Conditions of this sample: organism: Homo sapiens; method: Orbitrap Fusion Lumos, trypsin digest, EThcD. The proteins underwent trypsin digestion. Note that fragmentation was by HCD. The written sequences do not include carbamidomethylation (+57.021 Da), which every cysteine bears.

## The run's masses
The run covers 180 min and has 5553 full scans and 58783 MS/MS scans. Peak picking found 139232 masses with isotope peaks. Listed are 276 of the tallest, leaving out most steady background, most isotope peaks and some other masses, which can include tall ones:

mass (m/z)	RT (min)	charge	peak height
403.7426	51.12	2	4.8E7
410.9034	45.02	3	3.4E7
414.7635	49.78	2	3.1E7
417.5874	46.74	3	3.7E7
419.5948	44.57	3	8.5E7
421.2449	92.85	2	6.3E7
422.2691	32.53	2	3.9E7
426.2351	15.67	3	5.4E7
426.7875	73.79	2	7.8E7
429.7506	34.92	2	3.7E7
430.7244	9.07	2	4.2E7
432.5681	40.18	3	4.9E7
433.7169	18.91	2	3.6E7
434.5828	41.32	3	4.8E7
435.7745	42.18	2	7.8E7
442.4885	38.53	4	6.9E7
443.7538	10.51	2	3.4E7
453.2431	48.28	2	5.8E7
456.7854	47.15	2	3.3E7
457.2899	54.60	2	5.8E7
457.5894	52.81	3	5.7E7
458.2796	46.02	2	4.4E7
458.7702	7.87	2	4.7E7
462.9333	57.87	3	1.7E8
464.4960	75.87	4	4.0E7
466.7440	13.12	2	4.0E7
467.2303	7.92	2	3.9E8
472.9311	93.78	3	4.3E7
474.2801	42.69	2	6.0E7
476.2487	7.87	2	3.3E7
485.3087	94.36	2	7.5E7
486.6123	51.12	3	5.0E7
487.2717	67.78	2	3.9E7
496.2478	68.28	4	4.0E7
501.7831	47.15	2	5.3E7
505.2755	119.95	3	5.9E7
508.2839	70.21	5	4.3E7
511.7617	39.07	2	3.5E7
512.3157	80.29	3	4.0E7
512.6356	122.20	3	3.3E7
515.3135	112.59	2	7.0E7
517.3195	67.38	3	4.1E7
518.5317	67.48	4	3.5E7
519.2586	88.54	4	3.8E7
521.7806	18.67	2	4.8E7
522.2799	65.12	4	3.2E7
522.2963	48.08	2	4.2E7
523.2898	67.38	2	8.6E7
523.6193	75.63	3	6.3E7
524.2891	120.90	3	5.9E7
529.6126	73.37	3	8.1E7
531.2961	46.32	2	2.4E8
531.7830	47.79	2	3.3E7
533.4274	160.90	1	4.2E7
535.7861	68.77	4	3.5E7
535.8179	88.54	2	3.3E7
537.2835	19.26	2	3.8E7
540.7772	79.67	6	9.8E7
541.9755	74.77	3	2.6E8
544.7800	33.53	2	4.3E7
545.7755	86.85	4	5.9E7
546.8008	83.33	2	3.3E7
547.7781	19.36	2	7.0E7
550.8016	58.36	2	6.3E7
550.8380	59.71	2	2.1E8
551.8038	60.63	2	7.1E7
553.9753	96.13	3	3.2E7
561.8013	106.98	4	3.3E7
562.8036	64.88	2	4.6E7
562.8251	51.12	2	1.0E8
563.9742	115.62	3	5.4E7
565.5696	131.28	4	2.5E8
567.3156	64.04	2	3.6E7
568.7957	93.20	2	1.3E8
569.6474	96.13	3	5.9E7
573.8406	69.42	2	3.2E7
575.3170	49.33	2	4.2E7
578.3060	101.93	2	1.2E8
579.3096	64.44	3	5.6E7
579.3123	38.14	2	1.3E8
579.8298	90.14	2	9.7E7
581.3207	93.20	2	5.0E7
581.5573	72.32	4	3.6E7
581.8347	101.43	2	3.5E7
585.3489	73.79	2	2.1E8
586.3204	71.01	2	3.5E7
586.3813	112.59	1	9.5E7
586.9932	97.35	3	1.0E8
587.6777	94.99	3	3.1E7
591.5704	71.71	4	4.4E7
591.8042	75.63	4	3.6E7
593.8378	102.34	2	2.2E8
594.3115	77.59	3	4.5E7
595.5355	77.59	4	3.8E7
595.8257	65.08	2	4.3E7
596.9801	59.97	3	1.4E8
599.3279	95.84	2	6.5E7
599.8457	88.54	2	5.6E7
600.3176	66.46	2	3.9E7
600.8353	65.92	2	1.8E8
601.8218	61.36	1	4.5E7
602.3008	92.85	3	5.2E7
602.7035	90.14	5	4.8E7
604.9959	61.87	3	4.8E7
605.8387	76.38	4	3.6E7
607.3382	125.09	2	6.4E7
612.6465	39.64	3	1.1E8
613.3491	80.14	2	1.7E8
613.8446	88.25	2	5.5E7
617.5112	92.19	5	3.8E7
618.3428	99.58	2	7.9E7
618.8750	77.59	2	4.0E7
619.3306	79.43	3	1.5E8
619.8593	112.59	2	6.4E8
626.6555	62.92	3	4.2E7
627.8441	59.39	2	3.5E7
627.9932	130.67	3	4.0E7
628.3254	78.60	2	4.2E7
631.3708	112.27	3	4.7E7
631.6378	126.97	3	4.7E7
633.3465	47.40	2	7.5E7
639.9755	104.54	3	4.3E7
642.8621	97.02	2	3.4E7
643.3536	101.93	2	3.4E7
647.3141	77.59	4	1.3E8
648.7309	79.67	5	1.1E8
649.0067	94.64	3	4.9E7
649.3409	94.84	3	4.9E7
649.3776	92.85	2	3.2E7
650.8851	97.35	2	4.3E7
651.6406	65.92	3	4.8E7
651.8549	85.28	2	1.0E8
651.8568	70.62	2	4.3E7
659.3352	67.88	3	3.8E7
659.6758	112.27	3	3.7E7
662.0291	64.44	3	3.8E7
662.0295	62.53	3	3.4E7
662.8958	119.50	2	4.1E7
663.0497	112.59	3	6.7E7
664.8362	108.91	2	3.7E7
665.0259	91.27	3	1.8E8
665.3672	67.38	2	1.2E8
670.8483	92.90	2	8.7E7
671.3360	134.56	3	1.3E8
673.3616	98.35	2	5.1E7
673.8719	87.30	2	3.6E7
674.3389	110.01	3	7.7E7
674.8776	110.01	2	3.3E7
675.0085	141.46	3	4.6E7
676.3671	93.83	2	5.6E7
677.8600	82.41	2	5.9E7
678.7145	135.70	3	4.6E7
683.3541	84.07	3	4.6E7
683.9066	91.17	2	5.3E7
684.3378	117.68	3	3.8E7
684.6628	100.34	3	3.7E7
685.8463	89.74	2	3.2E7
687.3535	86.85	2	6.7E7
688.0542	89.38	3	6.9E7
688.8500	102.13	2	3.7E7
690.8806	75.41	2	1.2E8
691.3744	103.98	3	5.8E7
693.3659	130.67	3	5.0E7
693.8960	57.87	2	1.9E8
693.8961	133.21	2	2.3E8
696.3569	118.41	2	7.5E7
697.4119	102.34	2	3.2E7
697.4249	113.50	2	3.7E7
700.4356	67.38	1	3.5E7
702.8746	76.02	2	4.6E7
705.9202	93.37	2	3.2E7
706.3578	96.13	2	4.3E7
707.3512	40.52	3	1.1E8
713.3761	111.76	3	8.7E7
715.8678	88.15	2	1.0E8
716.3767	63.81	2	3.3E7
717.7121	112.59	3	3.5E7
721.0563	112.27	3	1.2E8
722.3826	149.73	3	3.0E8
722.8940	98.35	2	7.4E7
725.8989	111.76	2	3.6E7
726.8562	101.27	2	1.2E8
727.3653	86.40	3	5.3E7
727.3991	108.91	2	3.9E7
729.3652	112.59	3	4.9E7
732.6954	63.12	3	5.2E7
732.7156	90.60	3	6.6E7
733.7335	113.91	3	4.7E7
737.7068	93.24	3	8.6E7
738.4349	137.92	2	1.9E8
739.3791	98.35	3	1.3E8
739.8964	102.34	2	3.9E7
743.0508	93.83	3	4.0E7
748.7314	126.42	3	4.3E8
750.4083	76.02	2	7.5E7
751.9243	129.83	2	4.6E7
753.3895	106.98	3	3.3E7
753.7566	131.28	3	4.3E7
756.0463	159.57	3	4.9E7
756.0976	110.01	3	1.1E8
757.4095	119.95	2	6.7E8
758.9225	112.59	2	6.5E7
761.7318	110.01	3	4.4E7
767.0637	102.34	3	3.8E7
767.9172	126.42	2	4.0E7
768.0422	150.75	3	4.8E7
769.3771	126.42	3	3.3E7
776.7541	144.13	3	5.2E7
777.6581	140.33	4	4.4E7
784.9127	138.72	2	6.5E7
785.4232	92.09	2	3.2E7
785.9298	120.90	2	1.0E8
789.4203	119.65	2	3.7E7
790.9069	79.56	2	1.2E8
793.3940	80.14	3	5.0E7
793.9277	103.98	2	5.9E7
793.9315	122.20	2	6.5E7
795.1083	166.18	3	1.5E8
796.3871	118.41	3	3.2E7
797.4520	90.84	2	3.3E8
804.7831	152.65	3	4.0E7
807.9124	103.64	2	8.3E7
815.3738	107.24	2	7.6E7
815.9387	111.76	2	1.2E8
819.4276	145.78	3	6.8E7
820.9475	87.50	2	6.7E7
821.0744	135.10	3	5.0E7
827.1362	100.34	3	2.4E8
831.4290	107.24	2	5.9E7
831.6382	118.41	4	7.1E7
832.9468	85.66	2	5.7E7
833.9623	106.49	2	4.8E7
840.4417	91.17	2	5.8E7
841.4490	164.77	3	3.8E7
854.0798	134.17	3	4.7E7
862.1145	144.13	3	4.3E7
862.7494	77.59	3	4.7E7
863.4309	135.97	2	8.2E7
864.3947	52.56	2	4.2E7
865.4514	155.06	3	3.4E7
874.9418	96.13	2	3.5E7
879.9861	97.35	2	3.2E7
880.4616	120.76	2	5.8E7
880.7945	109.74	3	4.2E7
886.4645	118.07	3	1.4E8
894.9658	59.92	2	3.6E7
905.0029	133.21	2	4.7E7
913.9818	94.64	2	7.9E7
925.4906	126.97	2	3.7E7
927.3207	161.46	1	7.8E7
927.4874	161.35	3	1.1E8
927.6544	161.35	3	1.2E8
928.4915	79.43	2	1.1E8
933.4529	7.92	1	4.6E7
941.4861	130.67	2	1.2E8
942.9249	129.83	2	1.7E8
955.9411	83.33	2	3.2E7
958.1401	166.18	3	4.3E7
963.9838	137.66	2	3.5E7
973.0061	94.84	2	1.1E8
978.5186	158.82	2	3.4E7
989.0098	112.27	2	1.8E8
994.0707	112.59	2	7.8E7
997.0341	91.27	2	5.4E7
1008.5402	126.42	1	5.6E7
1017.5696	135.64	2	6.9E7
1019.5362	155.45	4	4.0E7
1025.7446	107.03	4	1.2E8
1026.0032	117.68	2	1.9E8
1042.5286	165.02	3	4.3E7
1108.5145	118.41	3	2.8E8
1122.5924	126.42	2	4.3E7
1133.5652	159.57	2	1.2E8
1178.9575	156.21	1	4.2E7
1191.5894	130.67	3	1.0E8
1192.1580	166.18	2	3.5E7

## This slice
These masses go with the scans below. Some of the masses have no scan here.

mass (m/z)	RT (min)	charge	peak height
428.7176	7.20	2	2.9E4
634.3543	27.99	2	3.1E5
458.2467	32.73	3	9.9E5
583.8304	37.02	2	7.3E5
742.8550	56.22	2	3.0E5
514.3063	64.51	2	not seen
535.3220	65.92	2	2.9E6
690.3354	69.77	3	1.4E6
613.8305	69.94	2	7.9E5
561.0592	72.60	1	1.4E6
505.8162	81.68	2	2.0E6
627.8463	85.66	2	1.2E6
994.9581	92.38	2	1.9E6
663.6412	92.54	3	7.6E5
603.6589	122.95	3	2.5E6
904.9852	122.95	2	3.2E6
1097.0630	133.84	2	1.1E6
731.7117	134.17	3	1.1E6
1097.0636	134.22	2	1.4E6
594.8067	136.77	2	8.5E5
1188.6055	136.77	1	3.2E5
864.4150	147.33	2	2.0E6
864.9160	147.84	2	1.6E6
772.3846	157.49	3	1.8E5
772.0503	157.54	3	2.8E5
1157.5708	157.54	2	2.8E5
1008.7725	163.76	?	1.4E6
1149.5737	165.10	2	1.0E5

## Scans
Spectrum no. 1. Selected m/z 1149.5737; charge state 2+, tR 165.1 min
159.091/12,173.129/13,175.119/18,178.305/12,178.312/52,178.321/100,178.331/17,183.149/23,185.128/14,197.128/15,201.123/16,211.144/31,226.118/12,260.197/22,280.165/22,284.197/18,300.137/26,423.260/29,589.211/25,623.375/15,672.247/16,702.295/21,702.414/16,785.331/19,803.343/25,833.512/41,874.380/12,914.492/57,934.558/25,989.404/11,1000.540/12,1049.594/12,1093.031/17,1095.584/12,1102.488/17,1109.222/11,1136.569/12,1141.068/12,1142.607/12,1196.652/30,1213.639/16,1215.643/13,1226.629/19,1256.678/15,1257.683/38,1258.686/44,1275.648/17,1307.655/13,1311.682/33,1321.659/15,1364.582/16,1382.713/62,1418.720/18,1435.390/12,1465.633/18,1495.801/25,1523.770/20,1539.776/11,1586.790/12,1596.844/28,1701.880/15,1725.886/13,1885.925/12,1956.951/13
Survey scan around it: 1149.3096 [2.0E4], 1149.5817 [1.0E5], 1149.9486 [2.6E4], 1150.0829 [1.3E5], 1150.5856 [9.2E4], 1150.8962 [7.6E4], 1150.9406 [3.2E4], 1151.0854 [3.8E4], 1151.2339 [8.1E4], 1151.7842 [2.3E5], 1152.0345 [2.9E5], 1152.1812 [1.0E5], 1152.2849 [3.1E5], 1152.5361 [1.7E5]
Assignments: 260.197 -> y2+; 423.260 -> y3+; 623.375 -> y5+; 833.512 -> y7+; 934.558 -> y8+; 1049.594 -> y9+; 1196.652 -> y10+; 1311.682 -> y11+; 1382.713 -> y12+; 1495.801 -> y13+; 1596.844 -> y14+; 1725.886 -> y15+; 1885.925 -> y16+; 1956.951 -> y17+; 1093.031 -> y19++; 211.144 -> b2+; 702.295 -> b6+; 803.343 -> b7+; 1102.488 -> b10+; 1364.582 -> b12+; 1465.633 -> b13+; 785.331 -> b7-H2O+; 183.149 -> a2+; 1141.068 -> p-NH3++; 173.129 -> internal-LS-CO; 185.128 -> internal-LA; 201.123 -> internal-LS; 300.137 -> internal-PMA; 589.211 -> internal-PMACE
ID: IPMACETLADFDTPLSIYLK (confidence 0.99)

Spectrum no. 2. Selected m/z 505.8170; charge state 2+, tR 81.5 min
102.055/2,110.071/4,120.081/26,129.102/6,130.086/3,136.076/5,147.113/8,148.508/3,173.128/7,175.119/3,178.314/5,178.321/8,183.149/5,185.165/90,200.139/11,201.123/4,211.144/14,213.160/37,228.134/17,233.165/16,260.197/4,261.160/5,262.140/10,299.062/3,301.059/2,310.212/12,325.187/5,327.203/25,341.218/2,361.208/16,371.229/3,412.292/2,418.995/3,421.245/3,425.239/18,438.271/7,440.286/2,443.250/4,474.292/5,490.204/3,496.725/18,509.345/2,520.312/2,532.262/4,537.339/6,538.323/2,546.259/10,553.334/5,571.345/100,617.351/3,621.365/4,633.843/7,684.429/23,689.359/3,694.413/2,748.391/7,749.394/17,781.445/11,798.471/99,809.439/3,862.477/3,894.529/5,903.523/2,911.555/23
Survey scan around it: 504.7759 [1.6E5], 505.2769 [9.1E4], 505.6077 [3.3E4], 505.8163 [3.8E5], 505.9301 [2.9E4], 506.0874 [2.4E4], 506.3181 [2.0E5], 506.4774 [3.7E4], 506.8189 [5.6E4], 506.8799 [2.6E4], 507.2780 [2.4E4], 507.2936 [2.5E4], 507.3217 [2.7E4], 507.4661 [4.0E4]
Assignments: 147.113 -> y1+; 262.140 -> y2+; 361.208 -> y3+; 474.292 -> y4+; 571.345 -> y5+; 684.429 -> y6+; 798.471 -> y7+; 911.555 -> y8+; 213.160 -> b2+; 327.203 -> b3+; 440.286 -> b4+; 537.339 -> b5+; 129.102 -> y1-H2O+; 130.086 -> y1-NH3+; 553.334 -> y5-H2O+; 781.445 -> y7-NH3+; 894.529 -> y8-NH3+; 520.312 -> b5-NH3+; 185.165 -> a2+; 412.292 -> a4+; 509.345 -> a5+; 183.149 -> internal-LP-CO; 200.139 -> internal-LN-CO; 211.144 -> internal-LP; 228.134 -> internal-LN; 310.212 -> internal-PLV; 325.187 -> internal-NLP; 341.218 -> internal-LNL; 425.239 -> internal-PLVD; 438.271 -> internal-LNLP
ID: VLNLPLVDK (confidence 0.99)

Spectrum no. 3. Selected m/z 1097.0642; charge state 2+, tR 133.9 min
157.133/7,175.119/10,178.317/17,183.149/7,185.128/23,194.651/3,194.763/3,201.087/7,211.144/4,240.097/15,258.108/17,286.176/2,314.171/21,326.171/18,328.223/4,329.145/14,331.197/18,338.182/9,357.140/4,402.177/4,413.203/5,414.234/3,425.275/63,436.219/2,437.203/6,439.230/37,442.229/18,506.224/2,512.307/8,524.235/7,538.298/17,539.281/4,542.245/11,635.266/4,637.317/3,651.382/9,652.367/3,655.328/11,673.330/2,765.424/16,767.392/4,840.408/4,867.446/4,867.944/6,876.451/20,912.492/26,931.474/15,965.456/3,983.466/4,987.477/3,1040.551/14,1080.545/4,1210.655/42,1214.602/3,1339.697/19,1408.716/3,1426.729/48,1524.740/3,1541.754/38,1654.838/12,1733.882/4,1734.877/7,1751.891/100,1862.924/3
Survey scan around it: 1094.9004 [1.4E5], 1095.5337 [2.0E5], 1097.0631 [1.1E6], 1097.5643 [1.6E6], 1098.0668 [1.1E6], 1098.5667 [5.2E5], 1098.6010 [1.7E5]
Assignments: 175.119 -> y1+; 338.182 -> y2+; 439.230 -> y3+; 538.298 -> y4+; 651.382 -> y5+; 765.424 -> y6+; 912.492 -> y7+; 1040.551 -> y8+; 1210.655 -> y10+; 1339.697 -> y11+; 1426.729 -> y12+; 1541.754 -> y13+; 1654.838 -> y14+; 1751.891 -> y15+; 876.451 -> y15++; 185.128 -> b2+; 314.171 -> b3+; 442.229 -> b4+; 539.281 -> b5+; 652.367 -> b6+; 767.392 -> b7+; 983.466 -> b9+; 1080.545 -> y9-NH3+; 1408.716 -> y12-H2O+; 1733.882 -> y15-H2O+; 1734.877 -> y15-NH3+; 867.446 -> y15-H2O++; 867.944 -> y15-NH3++; 1862.924 -> y16-NH3+; 931.474 -> y16-H2O++; 965.456 -> b9-H2O+; 1524.740 -> b14-H2O+; 157.133 -> a2+; 286.176 -> a3+; 414.234 -> a4+; 183.149 -> internal-PL-CO; 201.087 -> internal-AE; 211.144 -> internal-PL; 240.097 -> internal-EQ-H2O; 258.108 -> internal-EQ; 326.171 -> internal-PLD; 329.145 -> internal-AEQ; 413.203 -> internal-PLDS; 542.245 -> internal-PLDSE; 655.328 -> internal-PLDSEL
ID: IAEQPLDSELGQFNLVTYR (confidence 0.99)

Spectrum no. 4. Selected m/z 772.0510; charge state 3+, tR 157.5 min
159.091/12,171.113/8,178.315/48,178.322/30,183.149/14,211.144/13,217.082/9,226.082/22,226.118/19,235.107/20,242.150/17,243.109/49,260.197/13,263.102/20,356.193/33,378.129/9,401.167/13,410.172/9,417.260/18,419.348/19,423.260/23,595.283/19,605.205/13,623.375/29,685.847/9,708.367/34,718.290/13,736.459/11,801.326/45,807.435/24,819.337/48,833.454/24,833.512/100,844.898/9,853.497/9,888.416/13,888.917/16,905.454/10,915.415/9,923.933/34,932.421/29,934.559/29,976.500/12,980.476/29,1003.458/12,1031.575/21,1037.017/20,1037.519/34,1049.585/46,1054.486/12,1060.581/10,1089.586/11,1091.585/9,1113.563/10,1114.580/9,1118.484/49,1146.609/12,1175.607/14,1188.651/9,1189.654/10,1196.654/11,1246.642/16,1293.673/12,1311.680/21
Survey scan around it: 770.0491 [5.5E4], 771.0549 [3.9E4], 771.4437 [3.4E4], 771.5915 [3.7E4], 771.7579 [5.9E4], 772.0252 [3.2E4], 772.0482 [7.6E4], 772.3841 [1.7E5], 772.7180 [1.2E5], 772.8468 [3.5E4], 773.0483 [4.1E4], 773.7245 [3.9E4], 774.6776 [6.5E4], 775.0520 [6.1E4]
Compared with scan 1, this peptide measures about 16.00 Da heavier. Recurring here: scan 1's y2+, y3+, y5+, y7+, y8+, y9+, y10+ and y11+. Shifted by that mass: that scan's b6+ to 718.290, b7+ to 819.337, b10+ to 1118.484.
Assignments: 260.197 -> y2+; 423.260 -> y3+; 623.375 -> y5+; 736.459 -> y6+; 833.512 -> y7+; 417.260 -> y7++; 934.559 -> y8+; 1049.585 -> y9+; 1196.654 -> y10+; 1311.680 -> y11+; 211.144 -> b2+; 718.290 -> b6+; 819.337 -> b7+; 932.421 -> b8+; 1003.458 -> b9+; 1118.484 -> b10+; 1031.575 -> y9-H2O+; 1293.673 -> y11-H2O+; 801.326 -> b7-H2O+; 1054.486 -> b10-CH4SO+; 183.149 -> a2+; 217.082 -> internal-DT; 235.107 -> internal-DF-CO; 263.102 -> internal-DF; 378.129 -> internal-DFD; 605.205 -> internal-PM(+15.99)ACE
ID: IPM(+15.99)ACETLADFDTPLSIYLK (confidence 0.99)

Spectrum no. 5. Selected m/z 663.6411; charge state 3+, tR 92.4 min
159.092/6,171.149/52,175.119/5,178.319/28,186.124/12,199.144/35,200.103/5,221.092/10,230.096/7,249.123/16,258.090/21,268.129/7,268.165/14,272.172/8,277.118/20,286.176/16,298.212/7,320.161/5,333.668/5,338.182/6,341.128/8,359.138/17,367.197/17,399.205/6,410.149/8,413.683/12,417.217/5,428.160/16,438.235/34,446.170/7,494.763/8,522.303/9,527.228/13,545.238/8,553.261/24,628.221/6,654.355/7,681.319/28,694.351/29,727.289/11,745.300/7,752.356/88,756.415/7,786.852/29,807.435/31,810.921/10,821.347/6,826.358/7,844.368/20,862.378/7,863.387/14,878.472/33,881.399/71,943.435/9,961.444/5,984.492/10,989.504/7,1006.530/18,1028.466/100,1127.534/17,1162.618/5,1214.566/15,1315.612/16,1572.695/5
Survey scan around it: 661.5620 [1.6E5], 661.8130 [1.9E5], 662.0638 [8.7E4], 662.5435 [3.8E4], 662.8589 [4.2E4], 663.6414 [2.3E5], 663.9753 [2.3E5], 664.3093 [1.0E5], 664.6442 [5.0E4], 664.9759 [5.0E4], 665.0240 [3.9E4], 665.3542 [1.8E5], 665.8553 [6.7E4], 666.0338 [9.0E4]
Assignments: 367.197 -> y3+; 438.235 -> y4+; 553.261 -> y5+; 681.319 -> y6+; 752.356 -> y7+; 881.399 -> y8+; 1028.466 -> y9+; 1127.534 -> y10+; 1214.566 -> y11+; 1315.612 -> y12+; 1572.695 -> y14+; 786.852 -> y14++; 199.144 -> b2+; 286.176 -> b3+; 417.217 -> b4+; 862.378 -> b8+; 961.444 -> b9+; 268.129 -> y5-H2O++; 863.387 -> y8-H2O+; 268.165 -> b3-H2O+; 399.205 -> b4-H2O+; 844.368 -> b8-H2O+; 943.435 -> b9-H2O+; 171.149 -> a2+; 200.103 -> internal-AQ; 230.096 -> internal-PC-CO; 249.123 -> internal-FE-CO; 258.090 -> internal-PC; 277.118 -> internal-FE; 341.128 -> internal-PCT-H2O; 359.138 -> internal-PCT; 446.170 -> internal-PCTS; 545.238 -> internal-PCTSV
ID: VVSMPCTSVFEAQDAGYK (confidence 0.99)
Looks chimeric with: YGVQALGDYLAR, charge 2, m/z 663.35; its peaks: 175.119 -> y1+; 221.092 -> b2+; 320.161 -> b3+; 522.303 -> y4+; 694.351 -> y6+; 807.435 -> y7+; 878.472 -> y8+; 1006.530 -> y9+; 1162.618 -> y11+

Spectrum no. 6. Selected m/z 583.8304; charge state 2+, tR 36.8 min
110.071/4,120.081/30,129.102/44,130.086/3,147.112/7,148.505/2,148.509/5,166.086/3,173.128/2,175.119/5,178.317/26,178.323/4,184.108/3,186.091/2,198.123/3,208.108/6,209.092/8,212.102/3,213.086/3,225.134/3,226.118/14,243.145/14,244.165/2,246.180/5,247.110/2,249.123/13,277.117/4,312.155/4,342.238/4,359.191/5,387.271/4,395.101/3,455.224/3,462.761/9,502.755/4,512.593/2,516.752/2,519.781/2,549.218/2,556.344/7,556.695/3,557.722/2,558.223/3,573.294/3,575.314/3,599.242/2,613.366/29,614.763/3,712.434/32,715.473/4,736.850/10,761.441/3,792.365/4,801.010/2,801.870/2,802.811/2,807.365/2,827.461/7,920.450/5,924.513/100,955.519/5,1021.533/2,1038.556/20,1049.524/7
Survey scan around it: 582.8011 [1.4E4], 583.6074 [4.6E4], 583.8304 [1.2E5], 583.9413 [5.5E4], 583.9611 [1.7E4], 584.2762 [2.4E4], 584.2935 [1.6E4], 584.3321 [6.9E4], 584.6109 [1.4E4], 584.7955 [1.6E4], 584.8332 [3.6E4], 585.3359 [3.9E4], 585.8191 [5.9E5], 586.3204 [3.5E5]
Assignments: 175.119 -> y1+; 387.271 -> y3+; 613.366 -> y5+; 712.434 -> y6+; 827.461 -> y7+; 924.513 -> y8+; 462.761 -> y8++; 1038.556 -> y9+; 519.781 -> y9++; 243.145 -> b2+; 455.224 -> b4+; 1021.533 -> y9-NH3+; 225.134 -> b2-H2O+; 226.118 -> b2-NH3+; 575.314 -> p-NH3++; 184.108 -> internal-NP-CO; 212.102 -> internal-NP; 213.086 -> internal-PD; 312.155 -> internal-PDV
ID: KNPDVPELVR (confidence 0.99)

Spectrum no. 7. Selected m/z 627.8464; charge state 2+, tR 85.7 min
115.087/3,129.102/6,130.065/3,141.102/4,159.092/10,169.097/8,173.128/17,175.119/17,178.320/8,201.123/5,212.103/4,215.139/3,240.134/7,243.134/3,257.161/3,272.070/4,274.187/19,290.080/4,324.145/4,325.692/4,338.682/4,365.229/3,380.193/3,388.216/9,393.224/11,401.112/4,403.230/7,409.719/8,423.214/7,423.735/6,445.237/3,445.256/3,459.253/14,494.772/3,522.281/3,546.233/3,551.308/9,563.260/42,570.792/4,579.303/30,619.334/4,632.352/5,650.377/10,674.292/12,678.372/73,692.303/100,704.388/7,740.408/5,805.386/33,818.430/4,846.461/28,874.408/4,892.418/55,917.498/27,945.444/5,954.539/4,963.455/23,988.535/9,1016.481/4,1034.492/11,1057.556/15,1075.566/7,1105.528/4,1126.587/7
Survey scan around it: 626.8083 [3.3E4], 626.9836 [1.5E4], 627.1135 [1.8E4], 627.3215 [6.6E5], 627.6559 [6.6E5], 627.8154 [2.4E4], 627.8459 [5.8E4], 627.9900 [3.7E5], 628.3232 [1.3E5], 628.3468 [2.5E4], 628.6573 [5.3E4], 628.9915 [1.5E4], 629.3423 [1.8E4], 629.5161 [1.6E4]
Assignments: 175.119 -> y1+; 393.224 -> y3+; 740.408 -> y6+; 954.539 -> y8+; 1126.587 -> y10+; 169.097 -> b2-NH3+; 619.334 -> p-NH3++
ID: KGDTLFSIAFR (confidence 0.90)
Looks chimeric with: GVVHWVPAAASIECEVR, charge 3, m/z 627.32; its peaks: 274.187 -> y2+; 403.230 -> y3+; 563.260 -> y4+; 579.303 -> b5+; 678.372 -> b6+; 692.303 -> y5+; 805.386 -> y6+; 846.461 -> b8+; 892.418 -> y7+; 917.498 -> b9+; 963.455 -> y8+; 988.535 -> b10+; 1034.492 -> y9+; 1075.566 -> b11+; 1105.528 -> y10+

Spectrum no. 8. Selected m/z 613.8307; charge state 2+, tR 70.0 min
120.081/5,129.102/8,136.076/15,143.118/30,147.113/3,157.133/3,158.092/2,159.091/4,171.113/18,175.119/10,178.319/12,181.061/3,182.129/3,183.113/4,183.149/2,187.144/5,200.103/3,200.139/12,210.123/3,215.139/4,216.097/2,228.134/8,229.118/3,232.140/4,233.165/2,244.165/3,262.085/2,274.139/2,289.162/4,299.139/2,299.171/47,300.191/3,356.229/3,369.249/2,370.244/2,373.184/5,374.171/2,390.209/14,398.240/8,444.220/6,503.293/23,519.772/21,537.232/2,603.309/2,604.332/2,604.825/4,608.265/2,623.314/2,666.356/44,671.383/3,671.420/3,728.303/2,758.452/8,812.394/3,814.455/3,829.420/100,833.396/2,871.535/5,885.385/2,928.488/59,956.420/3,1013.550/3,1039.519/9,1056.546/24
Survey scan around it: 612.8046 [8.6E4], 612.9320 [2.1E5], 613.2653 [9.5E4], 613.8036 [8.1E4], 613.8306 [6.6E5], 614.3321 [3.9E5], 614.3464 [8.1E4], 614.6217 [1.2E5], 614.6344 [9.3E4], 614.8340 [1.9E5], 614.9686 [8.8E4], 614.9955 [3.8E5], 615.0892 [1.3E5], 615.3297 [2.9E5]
Assignments: 175.119 -> y1+; 289.162 -> y2+; 390.209 -> y3+; 503.293 -> y4+; 666.356 -> y5+; 829.420 -> y6+; 928.488 -> y7+; 1056.546 -> y8+; 171.113 -> b2+; 299.171 -> b3+; 398.240 -> b4+; 158.092 -> y1-NH3+; 373.184 -> y3-NH3+; 812.394 -> y6-NH3+; 1039.519 -> y8-NH3+; 519.772 -> y8-H2O++; 143.118 -> a2+; 370.244 -> a4+; 604.825 -> p-H2O++; 187.144 -> internal-LT-CO; 200.139 -> internal-QV-CO; 215.139 -> internal-LT; 216.097 -> internal-TN; 228.134 -> internal-QV; 136.076 -> imm(Y)
ID: GIQVYYLTNR (confidence 0.99)

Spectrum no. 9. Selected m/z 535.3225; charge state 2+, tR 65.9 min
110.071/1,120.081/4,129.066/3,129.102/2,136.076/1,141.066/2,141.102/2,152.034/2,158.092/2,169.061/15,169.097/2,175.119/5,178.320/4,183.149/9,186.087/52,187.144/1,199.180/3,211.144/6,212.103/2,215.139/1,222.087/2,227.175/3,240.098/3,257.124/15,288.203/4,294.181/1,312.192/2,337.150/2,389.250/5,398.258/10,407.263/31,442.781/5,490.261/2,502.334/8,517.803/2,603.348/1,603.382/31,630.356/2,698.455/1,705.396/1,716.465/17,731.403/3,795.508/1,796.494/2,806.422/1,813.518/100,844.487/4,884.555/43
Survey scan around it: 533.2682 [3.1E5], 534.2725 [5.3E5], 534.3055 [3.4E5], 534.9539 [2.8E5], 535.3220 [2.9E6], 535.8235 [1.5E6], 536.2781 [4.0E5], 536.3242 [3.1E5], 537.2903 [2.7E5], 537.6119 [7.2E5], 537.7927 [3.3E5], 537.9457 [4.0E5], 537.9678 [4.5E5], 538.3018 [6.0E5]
Assignments: 175.119 -> y1+; 288.203 -> y2+; 389.250 -> y3+; 502.334 -> y4+; 603.382 -> y5+; 716.465 -> y6+; 813.518 -> y7+; 407.263 -> y7++; 884.555 -> y8+; 442.781 -> y8++; 186.087 -> b2+; 257.124 -> b3+; 698.455 -> y6-H2O+; 795.508 -> y7-H2O+; 796.494 -> y7-NH3+; 398.258 -> y7-H2O++; 169.061 -> b2-NH3+; 240.098 -> b3-NH3+; 337.150 -> b4-NH3+; 158.092 -> a2+; 141.102 -> internal-AP-CO; 169.097 -> internal-AP; 183.149 -> internal-PL-CO; 187.144 -> internal-LT-CO; 211.144 -> internal-PL; 215.139 -> internal-LT; 294.181 -> internal-PLT-H2O; 312.192 -> internal-PLT
ID: GQAPLTLTLR (confidence 0.99)

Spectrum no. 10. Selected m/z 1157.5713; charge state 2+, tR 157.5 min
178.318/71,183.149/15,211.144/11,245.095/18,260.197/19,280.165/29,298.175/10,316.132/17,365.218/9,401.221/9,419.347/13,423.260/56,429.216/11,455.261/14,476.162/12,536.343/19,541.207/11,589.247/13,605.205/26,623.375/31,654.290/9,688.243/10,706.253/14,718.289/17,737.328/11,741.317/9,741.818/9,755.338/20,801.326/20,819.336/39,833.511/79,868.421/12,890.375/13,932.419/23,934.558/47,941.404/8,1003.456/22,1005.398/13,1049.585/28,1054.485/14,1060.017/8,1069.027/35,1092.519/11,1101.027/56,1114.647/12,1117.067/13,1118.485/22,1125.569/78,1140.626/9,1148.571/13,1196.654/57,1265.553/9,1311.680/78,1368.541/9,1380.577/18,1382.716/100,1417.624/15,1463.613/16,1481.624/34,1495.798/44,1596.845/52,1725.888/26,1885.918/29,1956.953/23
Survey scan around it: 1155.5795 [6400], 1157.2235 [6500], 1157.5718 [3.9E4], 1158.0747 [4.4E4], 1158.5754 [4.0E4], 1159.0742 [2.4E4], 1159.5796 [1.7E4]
The same neutral mass as scan 4, at another charge and at about the same time. The peaks in common include that scan's y2+, y3+, y5+, y7+, y8+, y9+, y10+ and y11+.
Assignments: 260.197 -> y2+; 423.260 -> y3+; 536.343 -> y4+; 623.375 -> y5+; 833.511 -> y7+; 934.558 -> y8+; 1049.585 -> y9+; 1196.654 -> y10+; 1311.680 -> y11+; 1382.716 -> y12+; 1495.798 -> y13+; 1596.845 -> y14+; 1725.888 -> y15+; 1885.918 -> y16+; 1956.953 -> y17+; 1101.027 -> y19++; 211.144 -> b2+; 429.216 -> b4+; 589.247 -> b5+; 718.289 -> b6+; 819.336 -> b7+; 932.419 -> b8+; 1003.456 -> b9+; 1118.485 -> b10+; 1265.553 -> b11+; 1380.577 -> b12+; 1481.624 -> b13+; 1069.027 -> y19-CH4SO++; 1092.519 -> y19-NH3++; 365.218 -> b4-CH4SO+; 654.290 -> b6-CH4SO+; 755.338 -> b7-CH4SO+; 801.326 -> b7-H2O+; 868.421 -> b8-CH4SO+; 1054.485 -> b10-CH4SO+; 1417.624 -> b13-CH4SO+; 1463.613 -> b13-H2O+; 183.149 -> a2+; 401.221 -> a4+; 1125.569 -> p-CH4SO++; 1148.571 -> p-H2O++; 245.095 -> internal-PM(+15.99); 280.165 -> internal-PLS-H2O; 298.175 -> internal-PLS; 316.132 -> internal-PM(+15.99)A; 476.162 -> internal-PM(+15.99)AC; 605.205 -> internal-PM(+15.99)ACE; 706.253 -> internal-PM(+15.99)ACET
ID: IPM(+15.99)ACETLADFDTPLSIYLK (confidence 0.99)

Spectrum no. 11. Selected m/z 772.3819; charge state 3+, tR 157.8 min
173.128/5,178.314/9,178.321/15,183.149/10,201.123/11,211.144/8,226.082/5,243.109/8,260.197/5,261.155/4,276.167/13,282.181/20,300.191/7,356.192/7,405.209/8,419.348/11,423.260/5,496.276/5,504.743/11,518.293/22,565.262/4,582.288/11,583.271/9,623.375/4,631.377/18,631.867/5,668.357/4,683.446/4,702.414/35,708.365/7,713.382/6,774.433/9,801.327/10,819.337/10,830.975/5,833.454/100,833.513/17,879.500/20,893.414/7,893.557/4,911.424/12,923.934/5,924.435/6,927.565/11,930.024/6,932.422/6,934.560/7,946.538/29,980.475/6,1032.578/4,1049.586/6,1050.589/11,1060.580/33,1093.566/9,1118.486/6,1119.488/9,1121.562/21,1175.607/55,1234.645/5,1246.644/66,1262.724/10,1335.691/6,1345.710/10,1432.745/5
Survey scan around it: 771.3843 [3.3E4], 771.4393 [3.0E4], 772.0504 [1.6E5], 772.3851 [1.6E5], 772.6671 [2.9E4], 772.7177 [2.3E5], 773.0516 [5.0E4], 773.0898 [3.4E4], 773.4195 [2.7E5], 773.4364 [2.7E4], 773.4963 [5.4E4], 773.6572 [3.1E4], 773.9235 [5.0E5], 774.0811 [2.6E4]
Assignments: 260.197 -> y2+; 423.260 -> y3+; 623.375 -> y5+; 833.513 -> y7+; 934.560 -> y8+; 1049.586 -> y9+; 211.144 -> b2+; 819.337 -> b7+; 932.422 -> b8+; 1118.486 -> b10+; 801.327 -> b7-H2O+; 183.149 -> a2+; 1050.589 -> y9+ iso1; 1119.488 -> b10+ iso1
ID: IPM(+15.99)ACETLADFDTPLSIYLK isolated at M+1 (confidence 0.90)

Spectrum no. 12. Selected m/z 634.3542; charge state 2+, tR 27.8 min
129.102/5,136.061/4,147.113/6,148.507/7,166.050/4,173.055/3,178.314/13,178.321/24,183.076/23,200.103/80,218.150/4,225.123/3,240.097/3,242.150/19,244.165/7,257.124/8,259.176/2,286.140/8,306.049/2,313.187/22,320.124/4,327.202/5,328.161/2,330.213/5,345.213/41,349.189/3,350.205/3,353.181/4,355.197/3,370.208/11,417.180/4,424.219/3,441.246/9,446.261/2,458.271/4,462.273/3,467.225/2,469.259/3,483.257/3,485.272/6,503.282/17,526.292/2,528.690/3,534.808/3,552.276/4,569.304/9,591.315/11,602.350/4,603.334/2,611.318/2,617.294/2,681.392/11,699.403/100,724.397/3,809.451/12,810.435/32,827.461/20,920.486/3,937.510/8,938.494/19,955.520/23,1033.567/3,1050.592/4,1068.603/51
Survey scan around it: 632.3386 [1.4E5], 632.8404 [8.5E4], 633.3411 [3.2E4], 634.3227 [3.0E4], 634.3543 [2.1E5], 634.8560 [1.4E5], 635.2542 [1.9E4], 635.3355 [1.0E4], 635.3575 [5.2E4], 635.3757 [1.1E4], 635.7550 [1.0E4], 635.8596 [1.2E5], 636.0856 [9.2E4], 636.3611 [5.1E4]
Assignments: 147.113 -> y1+; 345.213 -> y3+; 446.261 -> y4+; 503.282 -> y5+; 602.350 -> y6+; 699.403 -> y7+; 350.205 -> y7++; 827.461 -> y8+; 955.520 -> y9+; 1068.603 -> y10+; 534.808 -> y10++; 200.103 -> b2+; 313.187 -> b3+; 441.246 -> b4+; 569.304 -> b5+; 129.102 -> y1-H2O+; 327.202 -> y3-H2O+; 485.272 -> y5-H2O+; 681.392 -> y7-H2O+; 809.451 -> y8-H2O+; 810.435 -> y8-NH3+; 937.510 -> y9-H2O+; 938.494 -> y9-NH3+; 469.259 -> y9-H2O++; 1050.592 -> y10-H2O+; 526.292 -> y10-NH3++; 183.076 -> b2-NH3+; 424.219 -> b4-NH3+; 552.276 -> b5-NH3+; 242.150 -> internal-QL; 257.124 -> internal-QQ; 355.197 -> internal-PVGT; 370.208 -> internal-QLQ
ID: AQLQQPVGTPTK (confidence 0.99)

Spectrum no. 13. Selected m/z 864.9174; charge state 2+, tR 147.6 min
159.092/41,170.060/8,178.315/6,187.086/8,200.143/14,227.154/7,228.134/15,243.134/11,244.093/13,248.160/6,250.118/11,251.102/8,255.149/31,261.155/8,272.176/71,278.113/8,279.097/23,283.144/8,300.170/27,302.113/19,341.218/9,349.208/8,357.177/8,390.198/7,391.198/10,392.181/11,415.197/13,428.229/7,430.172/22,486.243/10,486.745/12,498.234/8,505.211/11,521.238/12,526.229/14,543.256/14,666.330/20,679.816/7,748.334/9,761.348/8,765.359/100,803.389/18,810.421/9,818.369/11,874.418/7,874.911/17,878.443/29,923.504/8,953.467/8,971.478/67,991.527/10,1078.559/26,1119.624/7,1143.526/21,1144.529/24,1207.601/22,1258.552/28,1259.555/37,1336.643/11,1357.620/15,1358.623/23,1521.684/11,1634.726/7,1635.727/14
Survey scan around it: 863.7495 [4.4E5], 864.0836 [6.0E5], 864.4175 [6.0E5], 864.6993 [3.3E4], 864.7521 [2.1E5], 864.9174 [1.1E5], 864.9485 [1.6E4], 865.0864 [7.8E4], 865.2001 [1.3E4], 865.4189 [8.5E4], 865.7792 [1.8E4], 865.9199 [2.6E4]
Assignments: 261.155 -> y2+; 390.198 -> y3+; 521.238 -> y4+; 765.359 -> y6+; 878.443 -> y7+; 991.527 -> y8+; 1078.559 -> y9+; 1336.643 -> y11+; 279.097 -> b2+; 392.181 -> b3+; 748.334 -> y6-NH3+; 251.102 -> a2+; 505.211 -> internal-PFME
ID: YDLEESLLPFMENK isolated at M+1 (confidence 0.99)

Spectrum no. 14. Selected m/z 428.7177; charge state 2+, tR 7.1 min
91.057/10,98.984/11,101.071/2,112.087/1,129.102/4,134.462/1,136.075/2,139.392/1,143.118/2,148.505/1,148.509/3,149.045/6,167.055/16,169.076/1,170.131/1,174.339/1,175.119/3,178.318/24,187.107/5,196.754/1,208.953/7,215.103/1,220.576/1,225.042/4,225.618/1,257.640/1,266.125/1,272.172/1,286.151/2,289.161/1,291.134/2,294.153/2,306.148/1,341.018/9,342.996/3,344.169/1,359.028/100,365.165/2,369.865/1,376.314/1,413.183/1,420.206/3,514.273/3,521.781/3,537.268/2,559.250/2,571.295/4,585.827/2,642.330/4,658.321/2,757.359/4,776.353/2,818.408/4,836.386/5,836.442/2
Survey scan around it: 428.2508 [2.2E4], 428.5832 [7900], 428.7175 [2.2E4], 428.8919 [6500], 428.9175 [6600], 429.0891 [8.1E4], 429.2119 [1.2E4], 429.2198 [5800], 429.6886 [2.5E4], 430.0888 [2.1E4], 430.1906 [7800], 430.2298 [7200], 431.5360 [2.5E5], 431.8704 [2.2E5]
Assignments: 175.119 -> y1+; 289.161 -> y3+; 514.273 -> y5+; 257.640 -> y5++; 571.295 -> y6+; 286.151 -> y6++; 642.330 -> y7+; 757.359 -> y8+; 215.103 -> b2+; 187.107 -> a2+; 420.206 -> p-NH3++; 101.071 -> imm(Q); 112.087 -> imm(R-NH3)
ID: VDAGPQGGR (confidence 0.90)

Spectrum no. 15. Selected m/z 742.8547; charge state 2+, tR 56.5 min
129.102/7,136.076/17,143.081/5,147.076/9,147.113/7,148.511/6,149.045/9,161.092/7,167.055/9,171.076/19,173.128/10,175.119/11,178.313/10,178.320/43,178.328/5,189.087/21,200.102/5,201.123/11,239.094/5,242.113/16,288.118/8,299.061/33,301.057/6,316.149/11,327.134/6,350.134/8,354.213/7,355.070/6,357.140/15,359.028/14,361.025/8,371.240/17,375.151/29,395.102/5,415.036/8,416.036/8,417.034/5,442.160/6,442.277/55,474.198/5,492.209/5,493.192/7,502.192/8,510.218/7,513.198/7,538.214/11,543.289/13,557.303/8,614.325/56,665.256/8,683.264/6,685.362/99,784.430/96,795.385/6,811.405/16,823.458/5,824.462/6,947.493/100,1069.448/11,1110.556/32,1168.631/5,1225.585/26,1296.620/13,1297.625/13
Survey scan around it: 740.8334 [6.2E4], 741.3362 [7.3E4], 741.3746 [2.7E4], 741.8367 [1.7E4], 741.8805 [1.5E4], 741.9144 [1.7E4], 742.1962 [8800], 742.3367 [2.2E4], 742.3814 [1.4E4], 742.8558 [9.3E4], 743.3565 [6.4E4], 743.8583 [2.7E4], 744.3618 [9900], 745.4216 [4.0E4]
Assignments: 175.119 -> y1+; 371.240 -> y3+; 442.277 -> y4+; 557.303 -> y5+; 614.325 -> y6+; 685.362 -> y7+; 784.430 -> y8+; 947.493 -> y9+; 1110.556 -> y10+; 1225.585 -> y11+; 1296.620 -> y12+; 189.087 -> b2+; 375.151 -> b4+; 538.214 -> b5+; 354.213 -> y3-NH3+; 171.076 -> b2-H2O+; 242.113 -> b3-H2O+; 357.140 -> b4-H2O+; 683.264 -> b6-H2O+; 161.092 -> a2+; 510.218 -> a5+; 288.118 -> internal-TAD; 327.134 -> internal-YY; 350.134 -> internal-ADY; 442.160 -> internal-DYY; 513.198 -> internal-ADYY; 136.076 -> imm(Y); 1297.625 -> y12+ iso1
ID: STADYYVAGDAPVR (confidence 0.99)

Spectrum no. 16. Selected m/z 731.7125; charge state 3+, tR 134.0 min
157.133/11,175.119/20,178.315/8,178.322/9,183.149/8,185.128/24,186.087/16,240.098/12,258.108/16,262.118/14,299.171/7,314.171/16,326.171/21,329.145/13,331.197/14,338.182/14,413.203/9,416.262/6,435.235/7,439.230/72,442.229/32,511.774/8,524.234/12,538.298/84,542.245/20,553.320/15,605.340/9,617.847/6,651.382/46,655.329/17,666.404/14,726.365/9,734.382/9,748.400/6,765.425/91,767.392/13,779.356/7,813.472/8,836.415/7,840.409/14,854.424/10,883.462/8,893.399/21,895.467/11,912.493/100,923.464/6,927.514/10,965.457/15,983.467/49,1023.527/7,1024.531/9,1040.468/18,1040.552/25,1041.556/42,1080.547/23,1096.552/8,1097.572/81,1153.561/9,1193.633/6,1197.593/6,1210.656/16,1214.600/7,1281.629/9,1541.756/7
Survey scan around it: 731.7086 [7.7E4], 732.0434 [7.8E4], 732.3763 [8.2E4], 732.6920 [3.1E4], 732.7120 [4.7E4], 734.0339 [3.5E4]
The same neutral mass as scan 3, in a different charge state and at about the same time. Shared peaks include that scan's y3+, y4+, y5+, y6+, y7+, y8+, y10+ and y13+.
Assignments: 175.119 -> y1+; 338.182 -> y2+; 439.230 -> y3+; 538.298 -> y4+; 651.382 -> y5+; 765.425 -> y6+; 912.493 -> y7+; 1040.552 -> y8+; 1097.572 -> y9+; 1210.656 -> y10+; 1541.756 -> y13+; 185.128 -> b2+; 314.171 -> b3+; 442.229 -> b4+; 767.392 -> b7+; 854.424 -> b8+; 983.467 -> b9+; 1096.552 -> b10+; 1281.629 -> b12+; 748.400 -> y6-NH3+; 895.467 -> y7-NH3+; 1023.527 -> y8-NH3+; 511.774 -> y8-H2O++; 1080.547 -> y9-NH3+; 1193.633 -> y10-NH3+; 836.415 -> b8-H2O+; 965.457 -> b9-H2O+; 157.133 -> a2+; 186.087 -> internal-GQ; 240.098 -> internal-EQ-H2O; 258.108 -> internal-EQ; 262.118 -> internal-FN; 299.171 -> internal-LGQ; 326.171 -> internal-PLD; 329.145 -> internal-AEQ; 413.203 -> internal-PLDS; 542.245 -> internal-PLDSE; 655.329 -> internal-PLDSEL
ID: IAEQPLDSELGQFNLVTYR (confidence 0.99)

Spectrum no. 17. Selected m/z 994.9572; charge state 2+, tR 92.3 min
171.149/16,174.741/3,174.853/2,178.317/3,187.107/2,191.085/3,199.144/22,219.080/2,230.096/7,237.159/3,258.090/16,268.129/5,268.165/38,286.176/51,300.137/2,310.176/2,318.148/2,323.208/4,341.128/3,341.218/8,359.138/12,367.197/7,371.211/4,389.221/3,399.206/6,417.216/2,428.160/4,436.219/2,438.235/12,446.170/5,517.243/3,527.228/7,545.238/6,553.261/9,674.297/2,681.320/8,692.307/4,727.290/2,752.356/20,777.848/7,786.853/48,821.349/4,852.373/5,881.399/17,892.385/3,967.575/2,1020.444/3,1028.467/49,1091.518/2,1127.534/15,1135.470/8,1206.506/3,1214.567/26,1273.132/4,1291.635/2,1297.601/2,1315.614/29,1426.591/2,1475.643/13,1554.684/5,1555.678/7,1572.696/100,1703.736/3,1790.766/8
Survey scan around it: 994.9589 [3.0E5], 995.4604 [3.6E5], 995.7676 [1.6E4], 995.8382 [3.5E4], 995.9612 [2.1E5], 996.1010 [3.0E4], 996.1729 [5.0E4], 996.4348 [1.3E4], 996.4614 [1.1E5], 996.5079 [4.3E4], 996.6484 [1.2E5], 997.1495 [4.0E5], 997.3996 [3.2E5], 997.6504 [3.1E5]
Same neutral mass as scan 5, in a different charge state and at about the same time. Recurring here: scan 5's y7+, y8+, y9+, y10+, y11+, y12+, y14+ and y14++.
Assignments: 310.176 -> y2+; 367.197 -> y3+; 438.235 -> y4+; 553.261 -> y5+; 681.320 -> y6+; 752.356 -> y7+; 881.399 -> y8+; 1028.467 -> y9+; 1127.534 -> y10+; 1214.567 -> y11+; 1315.614 -> y12+; 1475.643 -> y13+; 1572.696 -> y14+; 786.853 -> y14++; 1703.736 -> y15+; 852.373 -> y15++; 1790.766 -> y16+; 199.144 -> b2+; 286.176 -> b3+; 417.216 -> b4+; 674.297 -> b6+; 1297.601 -> y12-H2O+; 1554.684 -> y14-H2O+; 1555.678 -> y14-NH3+; 777.848 -> y14-H2O++; 268.165 -> b3-H2O+; 399.206 -> b4-H2O+; 171.149 -> a2+; 389.221 -> a4+; 187.107 -> internal-VS; 191.085 -> internal-SM-CO; 219.080 -> internal-SM; 230.096 -> internal-PC-CO; 258.090 -> internal-PC; 300.137 -> internal-VSM-H2O; 318.148 -> internal-VSM; 341.128 -> internal-PCT-H2O; 359.138 -> internal-PCT; 446.170 -> internal-PCTS; 545.238 -> internal-PCTSV; 692.307 -> internal-PCTSVF
ID: VVSMPCTSVFEAQDAGYK (confidence 0.99)

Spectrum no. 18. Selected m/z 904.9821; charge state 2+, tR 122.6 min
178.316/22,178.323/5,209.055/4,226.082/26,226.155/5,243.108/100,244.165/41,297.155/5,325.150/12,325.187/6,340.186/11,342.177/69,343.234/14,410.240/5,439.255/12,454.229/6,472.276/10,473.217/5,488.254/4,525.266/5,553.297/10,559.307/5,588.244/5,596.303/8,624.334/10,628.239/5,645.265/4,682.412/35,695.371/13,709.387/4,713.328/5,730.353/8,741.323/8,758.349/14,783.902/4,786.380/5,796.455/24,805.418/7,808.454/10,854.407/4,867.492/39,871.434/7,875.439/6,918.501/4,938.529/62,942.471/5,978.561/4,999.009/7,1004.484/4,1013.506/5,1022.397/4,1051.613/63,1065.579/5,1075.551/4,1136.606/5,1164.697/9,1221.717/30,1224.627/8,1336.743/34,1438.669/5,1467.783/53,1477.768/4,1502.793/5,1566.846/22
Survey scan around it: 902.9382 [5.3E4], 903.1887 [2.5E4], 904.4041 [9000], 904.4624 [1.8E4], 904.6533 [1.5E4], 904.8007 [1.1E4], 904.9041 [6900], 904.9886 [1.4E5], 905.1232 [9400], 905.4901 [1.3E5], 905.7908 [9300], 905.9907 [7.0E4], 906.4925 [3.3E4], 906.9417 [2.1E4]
Assignments: 244.165 -> y2+; 343.234 -> y3+; 472.276 -> y4+; 682.412 -> y6+; 796.455 -> y7+; 867.492 -> y8+; 938.529 -> y9+; 1051.613 -> y10+; 1164.697 -> y11+; 1221.717 -> y12+; 1336.743 -> y13+; 1467.783 -> y14+; 1566.846 -> y15+; 243.108 -> b2+; 342.177 -> b3+; 473.217 -> b4+; 588.244 -> b5+; 645.265 -> b6+; 758.349 -> b7+; 871.434 -> b8+; 942.471 -> b9+; 1013.506 -> b10+; 226.155 -> y2-H2O+; 226.082 -> b2-NH3+; 325.150 -> b3-NH3+; 628.239 -> b6-NH3+; 741.323 -> b7-NH3+; 854.407 -> b8-NH3+; 730.353 -> a7+; 325.187 -> internal-NPI; 340.186 -> internal-PIE; 439.255 -> internal-PIEV; 454.229 -> internal-NPIE
ID: NQVMDGLLAANPIEVPK (confidence 0.99)

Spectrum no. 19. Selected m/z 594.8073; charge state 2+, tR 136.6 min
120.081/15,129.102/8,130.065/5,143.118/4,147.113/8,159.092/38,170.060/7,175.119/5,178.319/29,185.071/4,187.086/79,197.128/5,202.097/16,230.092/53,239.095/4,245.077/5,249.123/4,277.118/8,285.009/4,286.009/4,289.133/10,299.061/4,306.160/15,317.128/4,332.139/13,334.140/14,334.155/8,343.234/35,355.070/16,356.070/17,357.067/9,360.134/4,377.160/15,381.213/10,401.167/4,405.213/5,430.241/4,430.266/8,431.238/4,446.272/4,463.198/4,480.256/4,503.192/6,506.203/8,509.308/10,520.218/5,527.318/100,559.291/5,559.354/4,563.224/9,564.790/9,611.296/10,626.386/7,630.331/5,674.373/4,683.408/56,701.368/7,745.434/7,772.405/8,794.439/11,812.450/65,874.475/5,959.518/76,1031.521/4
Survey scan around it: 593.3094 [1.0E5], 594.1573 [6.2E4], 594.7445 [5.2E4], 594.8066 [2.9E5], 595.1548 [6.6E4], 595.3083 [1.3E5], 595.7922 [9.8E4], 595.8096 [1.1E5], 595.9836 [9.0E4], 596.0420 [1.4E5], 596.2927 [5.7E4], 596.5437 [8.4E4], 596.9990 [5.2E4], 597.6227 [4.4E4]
Assignments: 147.113 -> y1+; 343.234 -> y3+; 430.266 -> y4+; 527.318 -> y5+; 626.386 -> y6+; 683.408 -> y7+; 812.450 -> y8+; 959.518 -> y9+; 230.092 -> b1+; 377.160 -> b2+; 506.203 -> b3+; 563.224 -> b4+; 129.102 -> y1-H2O+; 509.308 -> y5-H2O+; 794.439 -> y8-H2O+; 202.097 -> a1+; 197.128 -> internal-VP; 249.123 -> internal-FE-CO; 277.118 -> internal-FE; 334.140 -> internal-FEG; 381.213 -> internal-VPSP; 120.081 -> imm(F); 159.092 -> imm(W)
ID: (+43.01)-WFEGVPSPVK (confidence 0.85)

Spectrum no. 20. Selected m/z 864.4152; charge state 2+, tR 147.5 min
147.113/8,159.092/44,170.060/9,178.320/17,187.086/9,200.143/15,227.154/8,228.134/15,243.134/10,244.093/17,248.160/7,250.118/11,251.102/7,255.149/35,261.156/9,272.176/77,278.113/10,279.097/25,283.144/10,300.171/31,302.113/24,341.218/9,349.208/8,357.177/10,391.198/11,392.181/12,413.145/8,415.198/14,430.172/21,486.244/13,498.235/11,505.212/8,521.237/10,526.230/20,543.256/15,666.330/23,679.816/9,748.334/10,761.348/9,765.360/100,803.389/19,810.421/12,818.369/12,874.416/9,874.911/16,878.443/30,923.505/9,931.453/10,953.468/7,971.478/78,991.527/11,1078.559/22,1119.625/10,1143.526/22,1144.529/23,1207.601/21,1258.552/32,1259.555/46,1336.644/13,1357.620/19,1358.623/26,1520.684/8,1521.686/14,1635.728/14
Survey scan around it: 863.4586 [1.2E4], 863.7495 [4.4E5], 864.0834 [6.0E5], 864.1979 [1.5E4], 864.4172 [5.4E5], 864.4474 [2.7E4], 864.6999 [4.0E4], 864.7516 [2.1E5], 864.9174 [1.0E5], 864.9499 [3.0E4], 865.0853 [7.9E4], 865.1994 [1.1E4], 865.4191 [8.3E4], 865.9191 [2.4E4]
Assignments: 147.113 -> y1+; 261.156 -> y2+; 521.237 -> y4+; 765.360 -> y6+; 878.443 -> y7+; 991.527 -> y8+; 1078.559 -> y9+; 1336.644 -> y11+; 279.097 -> b2+; 392.181 -> b3+; 748.334 -> y6-NH3+; 251.102 -> a2+; 505.212 -> internal-PFME
ID: YDLEESLLPFMENK (confidence 0.99)
Looks chimeric with: WLQDWILNYVDGDPAHSTETTK, charge 3, m/z 863.75; its peaks: 248.160 -> y2+; 300.171 -> b2+; 349.208 -> y3+; 543.256 -> b4+; 666.330 -> y6+; 803.389 -> y7+; 971.478 -> y9+; 1143.526 -> y11+; 1258.552 -> y12+; 1357.620 -> y13+; 1520.684 -> y14+

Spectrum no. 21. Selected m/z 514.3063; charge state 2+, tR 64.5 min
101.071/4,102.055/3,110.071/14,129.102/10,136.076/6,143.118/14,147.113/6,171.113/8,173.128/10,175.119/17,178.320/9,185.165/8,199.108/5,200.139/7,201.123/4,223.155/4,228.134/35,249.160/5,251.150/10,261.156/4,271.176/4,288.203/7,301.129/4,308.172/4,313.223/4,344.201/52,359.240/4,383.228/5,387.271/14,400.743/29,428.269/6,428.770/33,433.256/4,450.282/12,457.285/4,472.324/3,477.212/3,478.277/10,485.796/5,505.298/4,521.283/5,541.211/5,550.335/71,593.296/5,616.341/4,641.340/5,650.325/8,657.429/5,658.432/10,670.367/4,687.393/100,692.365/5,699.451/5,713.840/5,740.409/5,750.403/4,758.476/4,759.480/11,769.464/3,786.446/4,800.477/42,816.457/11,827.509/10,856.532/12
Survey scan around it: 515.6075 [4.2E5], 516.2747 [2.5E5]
Assignments: 175.119 -> y1+; 288.203 -> y2+; 387.271 -> y3+; 550.335 -> y4+; 687.393 -> y5+; 344.201 -> y5++; 800.477 -> y6+; 400.743 -> y6++; 457.285 -> y7++; 485.796 -> y8++; 228.134 -> b3+; 478.277 -> b5+; 641.340 -> b6+; 740.409 -> b7+; 271.176 -> y2-NH3+; 670.367 -> y5-NH3+; 200.139 -> a3+; 450.282 -> a5+; 505.298 -> p-H2O++; 143.118 -> internal-GI-CO; 171.113 -> internal-GI; 223.155 -> internal-LH-CO; 251.150 -> internal-LH; 301.129 -> internal-HY; 110.071 -> imm(H); 136.076 -> imm(Y)
ID: GGILHYVLR (confidence 0.99)

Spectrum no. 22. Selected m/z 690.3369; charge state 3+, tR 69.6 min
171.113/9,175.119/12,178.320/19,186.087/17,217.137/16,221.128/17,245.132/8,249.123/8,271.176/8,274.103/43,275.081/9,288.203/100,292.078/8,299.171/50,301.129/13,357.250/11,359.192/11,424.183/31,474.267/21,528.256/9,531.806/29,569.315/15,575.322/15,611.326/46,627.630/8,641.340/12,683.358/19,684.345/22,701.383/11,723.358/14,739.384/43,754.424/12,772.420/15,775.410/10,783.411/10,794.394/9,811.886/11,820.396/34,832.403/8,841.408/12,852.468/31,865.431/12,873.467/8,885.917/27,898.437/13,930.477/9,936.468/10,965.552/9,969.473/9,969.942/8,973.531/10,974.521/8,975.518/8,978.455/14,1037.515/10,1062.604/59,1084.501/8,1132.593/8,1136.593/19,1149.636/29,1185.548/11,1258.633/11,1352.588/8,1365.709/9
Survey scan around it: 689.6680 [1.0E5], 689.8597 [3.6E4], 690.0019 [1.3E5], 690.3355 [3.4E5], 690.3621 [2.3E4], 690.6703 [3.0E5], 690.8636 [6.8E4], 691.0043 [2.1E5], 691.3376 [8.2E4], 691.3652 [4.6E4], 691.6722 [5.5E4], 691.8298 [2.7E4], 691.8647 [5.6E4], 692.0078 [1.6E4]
Assignments: 175.119 -> y1+; 288.203 -> y2+; 474.267 -> y4+; 611.326 -> y5+; 739.384 -> y6+; 852.468 -> y7+; 965.552 -> y8+; 1062.604 -> y9+; 531.806 -> y9++; 1149.636 -> y10+; 575.322 -> y10++; 1365.709 -> y12+; 683.358 -> y12++; 820.396 -> y14++; 885.917 -> y15++; 978.455 -> y17++; 171.113 -> b2+; 299.171 -> b3+; 811.886 -> y14-NH3++; 969.942 -> y17-NH3++; 271.176 -> a3+; 186.087 -> internal-GQ; 275.081 -> internal-CN; 292.078 -> internal-MC
ID: IGQMCNSESPLLQHADLR (confidence 0.99)
Looks chimeric with: TGDIPGPGDPGETTAENTPLK, charge 3, m/z 689.67; its peaks: 274.103 -> b3+; 357.250 -> y3+; 701.383 -> y6+; 772.420 -> y7+; 873.467 -> y8+; 974.521 -> y9+

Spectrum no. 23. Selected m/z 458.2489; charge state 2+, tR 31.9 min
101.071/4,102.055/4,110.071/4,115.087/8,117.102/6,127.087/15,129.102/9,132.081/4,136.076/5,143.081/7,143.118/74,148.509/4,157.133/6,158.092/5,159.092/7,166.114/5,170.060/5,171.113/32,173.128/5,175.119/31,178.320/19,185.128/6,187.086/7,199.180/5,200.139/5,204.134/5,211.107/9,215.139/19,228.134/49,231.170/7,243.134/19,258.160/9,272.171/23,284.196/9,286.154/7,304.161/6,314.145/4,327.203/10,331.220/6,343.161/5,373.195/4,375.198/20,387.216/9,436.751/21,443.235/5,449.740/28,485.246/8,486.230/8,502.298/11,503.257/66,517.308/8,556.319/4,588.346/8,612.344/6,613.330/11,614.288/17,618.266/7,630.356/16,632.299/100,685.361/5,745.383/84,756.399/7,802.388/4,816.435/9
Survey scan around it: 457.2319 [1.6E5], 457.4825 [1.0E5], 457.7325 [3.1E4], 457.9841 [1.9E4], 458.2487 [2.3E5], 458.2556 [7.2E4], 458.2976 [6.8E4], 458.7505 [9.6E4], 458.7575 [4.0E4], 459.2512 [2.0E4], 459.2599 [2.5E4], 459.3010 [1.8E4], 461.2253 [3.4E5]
Assignments: 175.119 -> y1+; 304.161 -> y2+; 375.198 -> y3+; 503.257 -> y4+; 632.299 -> y5+; 745.383 -> y6+; 373.195 -> y6++; 171.113 -> b2+; 284.196 -> b3+; 158.092 -> y1-NH3+; 286.154 -> y2-H2O+; 485.246 -> y4-H2O+; 486.230 -> y4-NH3+; 614.288 -> y5-H2O+; 143.118 -> a2+; 215.139 -> internal-LE-CO; 243.134 -> internal-LE; 101.071 -> imm(Q); 102.055 -> imm(E)
ID: GLLEQAER (confidence 0.99)

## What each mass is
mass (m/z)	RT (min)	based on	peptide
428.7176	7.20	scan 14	VDAGPQGGR
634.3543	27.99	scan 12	AQLQQPVGTPTK
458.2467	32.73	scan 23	GLLEQAER
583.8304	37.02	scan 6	KNPDVPELVR
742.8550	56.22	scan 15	STADYYVAGDAPVR
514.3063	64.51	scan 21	GGILHYVLR
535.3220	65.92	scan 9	GQAPLTLTLR
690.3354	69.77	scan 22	IGQMCNSESPLLQHADLR
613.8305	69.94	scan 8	GIQVYYLTNR
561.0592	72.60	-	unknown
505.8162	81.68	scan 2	VLNLPLVDK
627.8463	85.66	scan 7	KGDTLFSIAFR
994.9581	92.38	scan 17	VVSMPCTSVFEAQDAGYK
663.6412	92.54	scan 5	VVSMPCTSVFEAQDAGYK
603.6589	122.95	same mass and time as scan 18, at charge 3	NQVMDGLLAANPIEVPK
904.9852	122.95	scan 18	NQVMDGLLAANPIEVPK
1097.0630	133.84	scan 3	IAEQPLDSELGQFNLVTYR
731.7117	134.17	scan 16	IAEQPLDSELGQFNLVTYR
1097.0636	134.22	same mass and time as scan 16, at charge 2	IAEQPLDSELGQFNLVTYR
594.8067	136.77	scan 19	(+43.01)-WFEGVPSPVK
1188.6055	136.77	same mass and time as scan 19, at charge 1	(+43.01)-WFEGVPSPVK
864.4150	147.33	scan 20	YDLEESLLPFMENK
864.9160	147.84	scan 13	YDLEESLLPFMENK isolated at M+1
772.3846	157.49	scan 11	IPM(+15.99)ACETLADFDTPLSIYLK isolated at M+1
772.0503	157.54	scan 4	IPM(+15.99)ACETLADFDTPLSIYLK
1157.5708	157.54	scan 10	IPM(+15.99)ACETLADFDTPLSIYLK
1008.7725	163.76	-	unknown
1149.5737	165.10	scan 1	IPMACETLADFDTPLSIYLK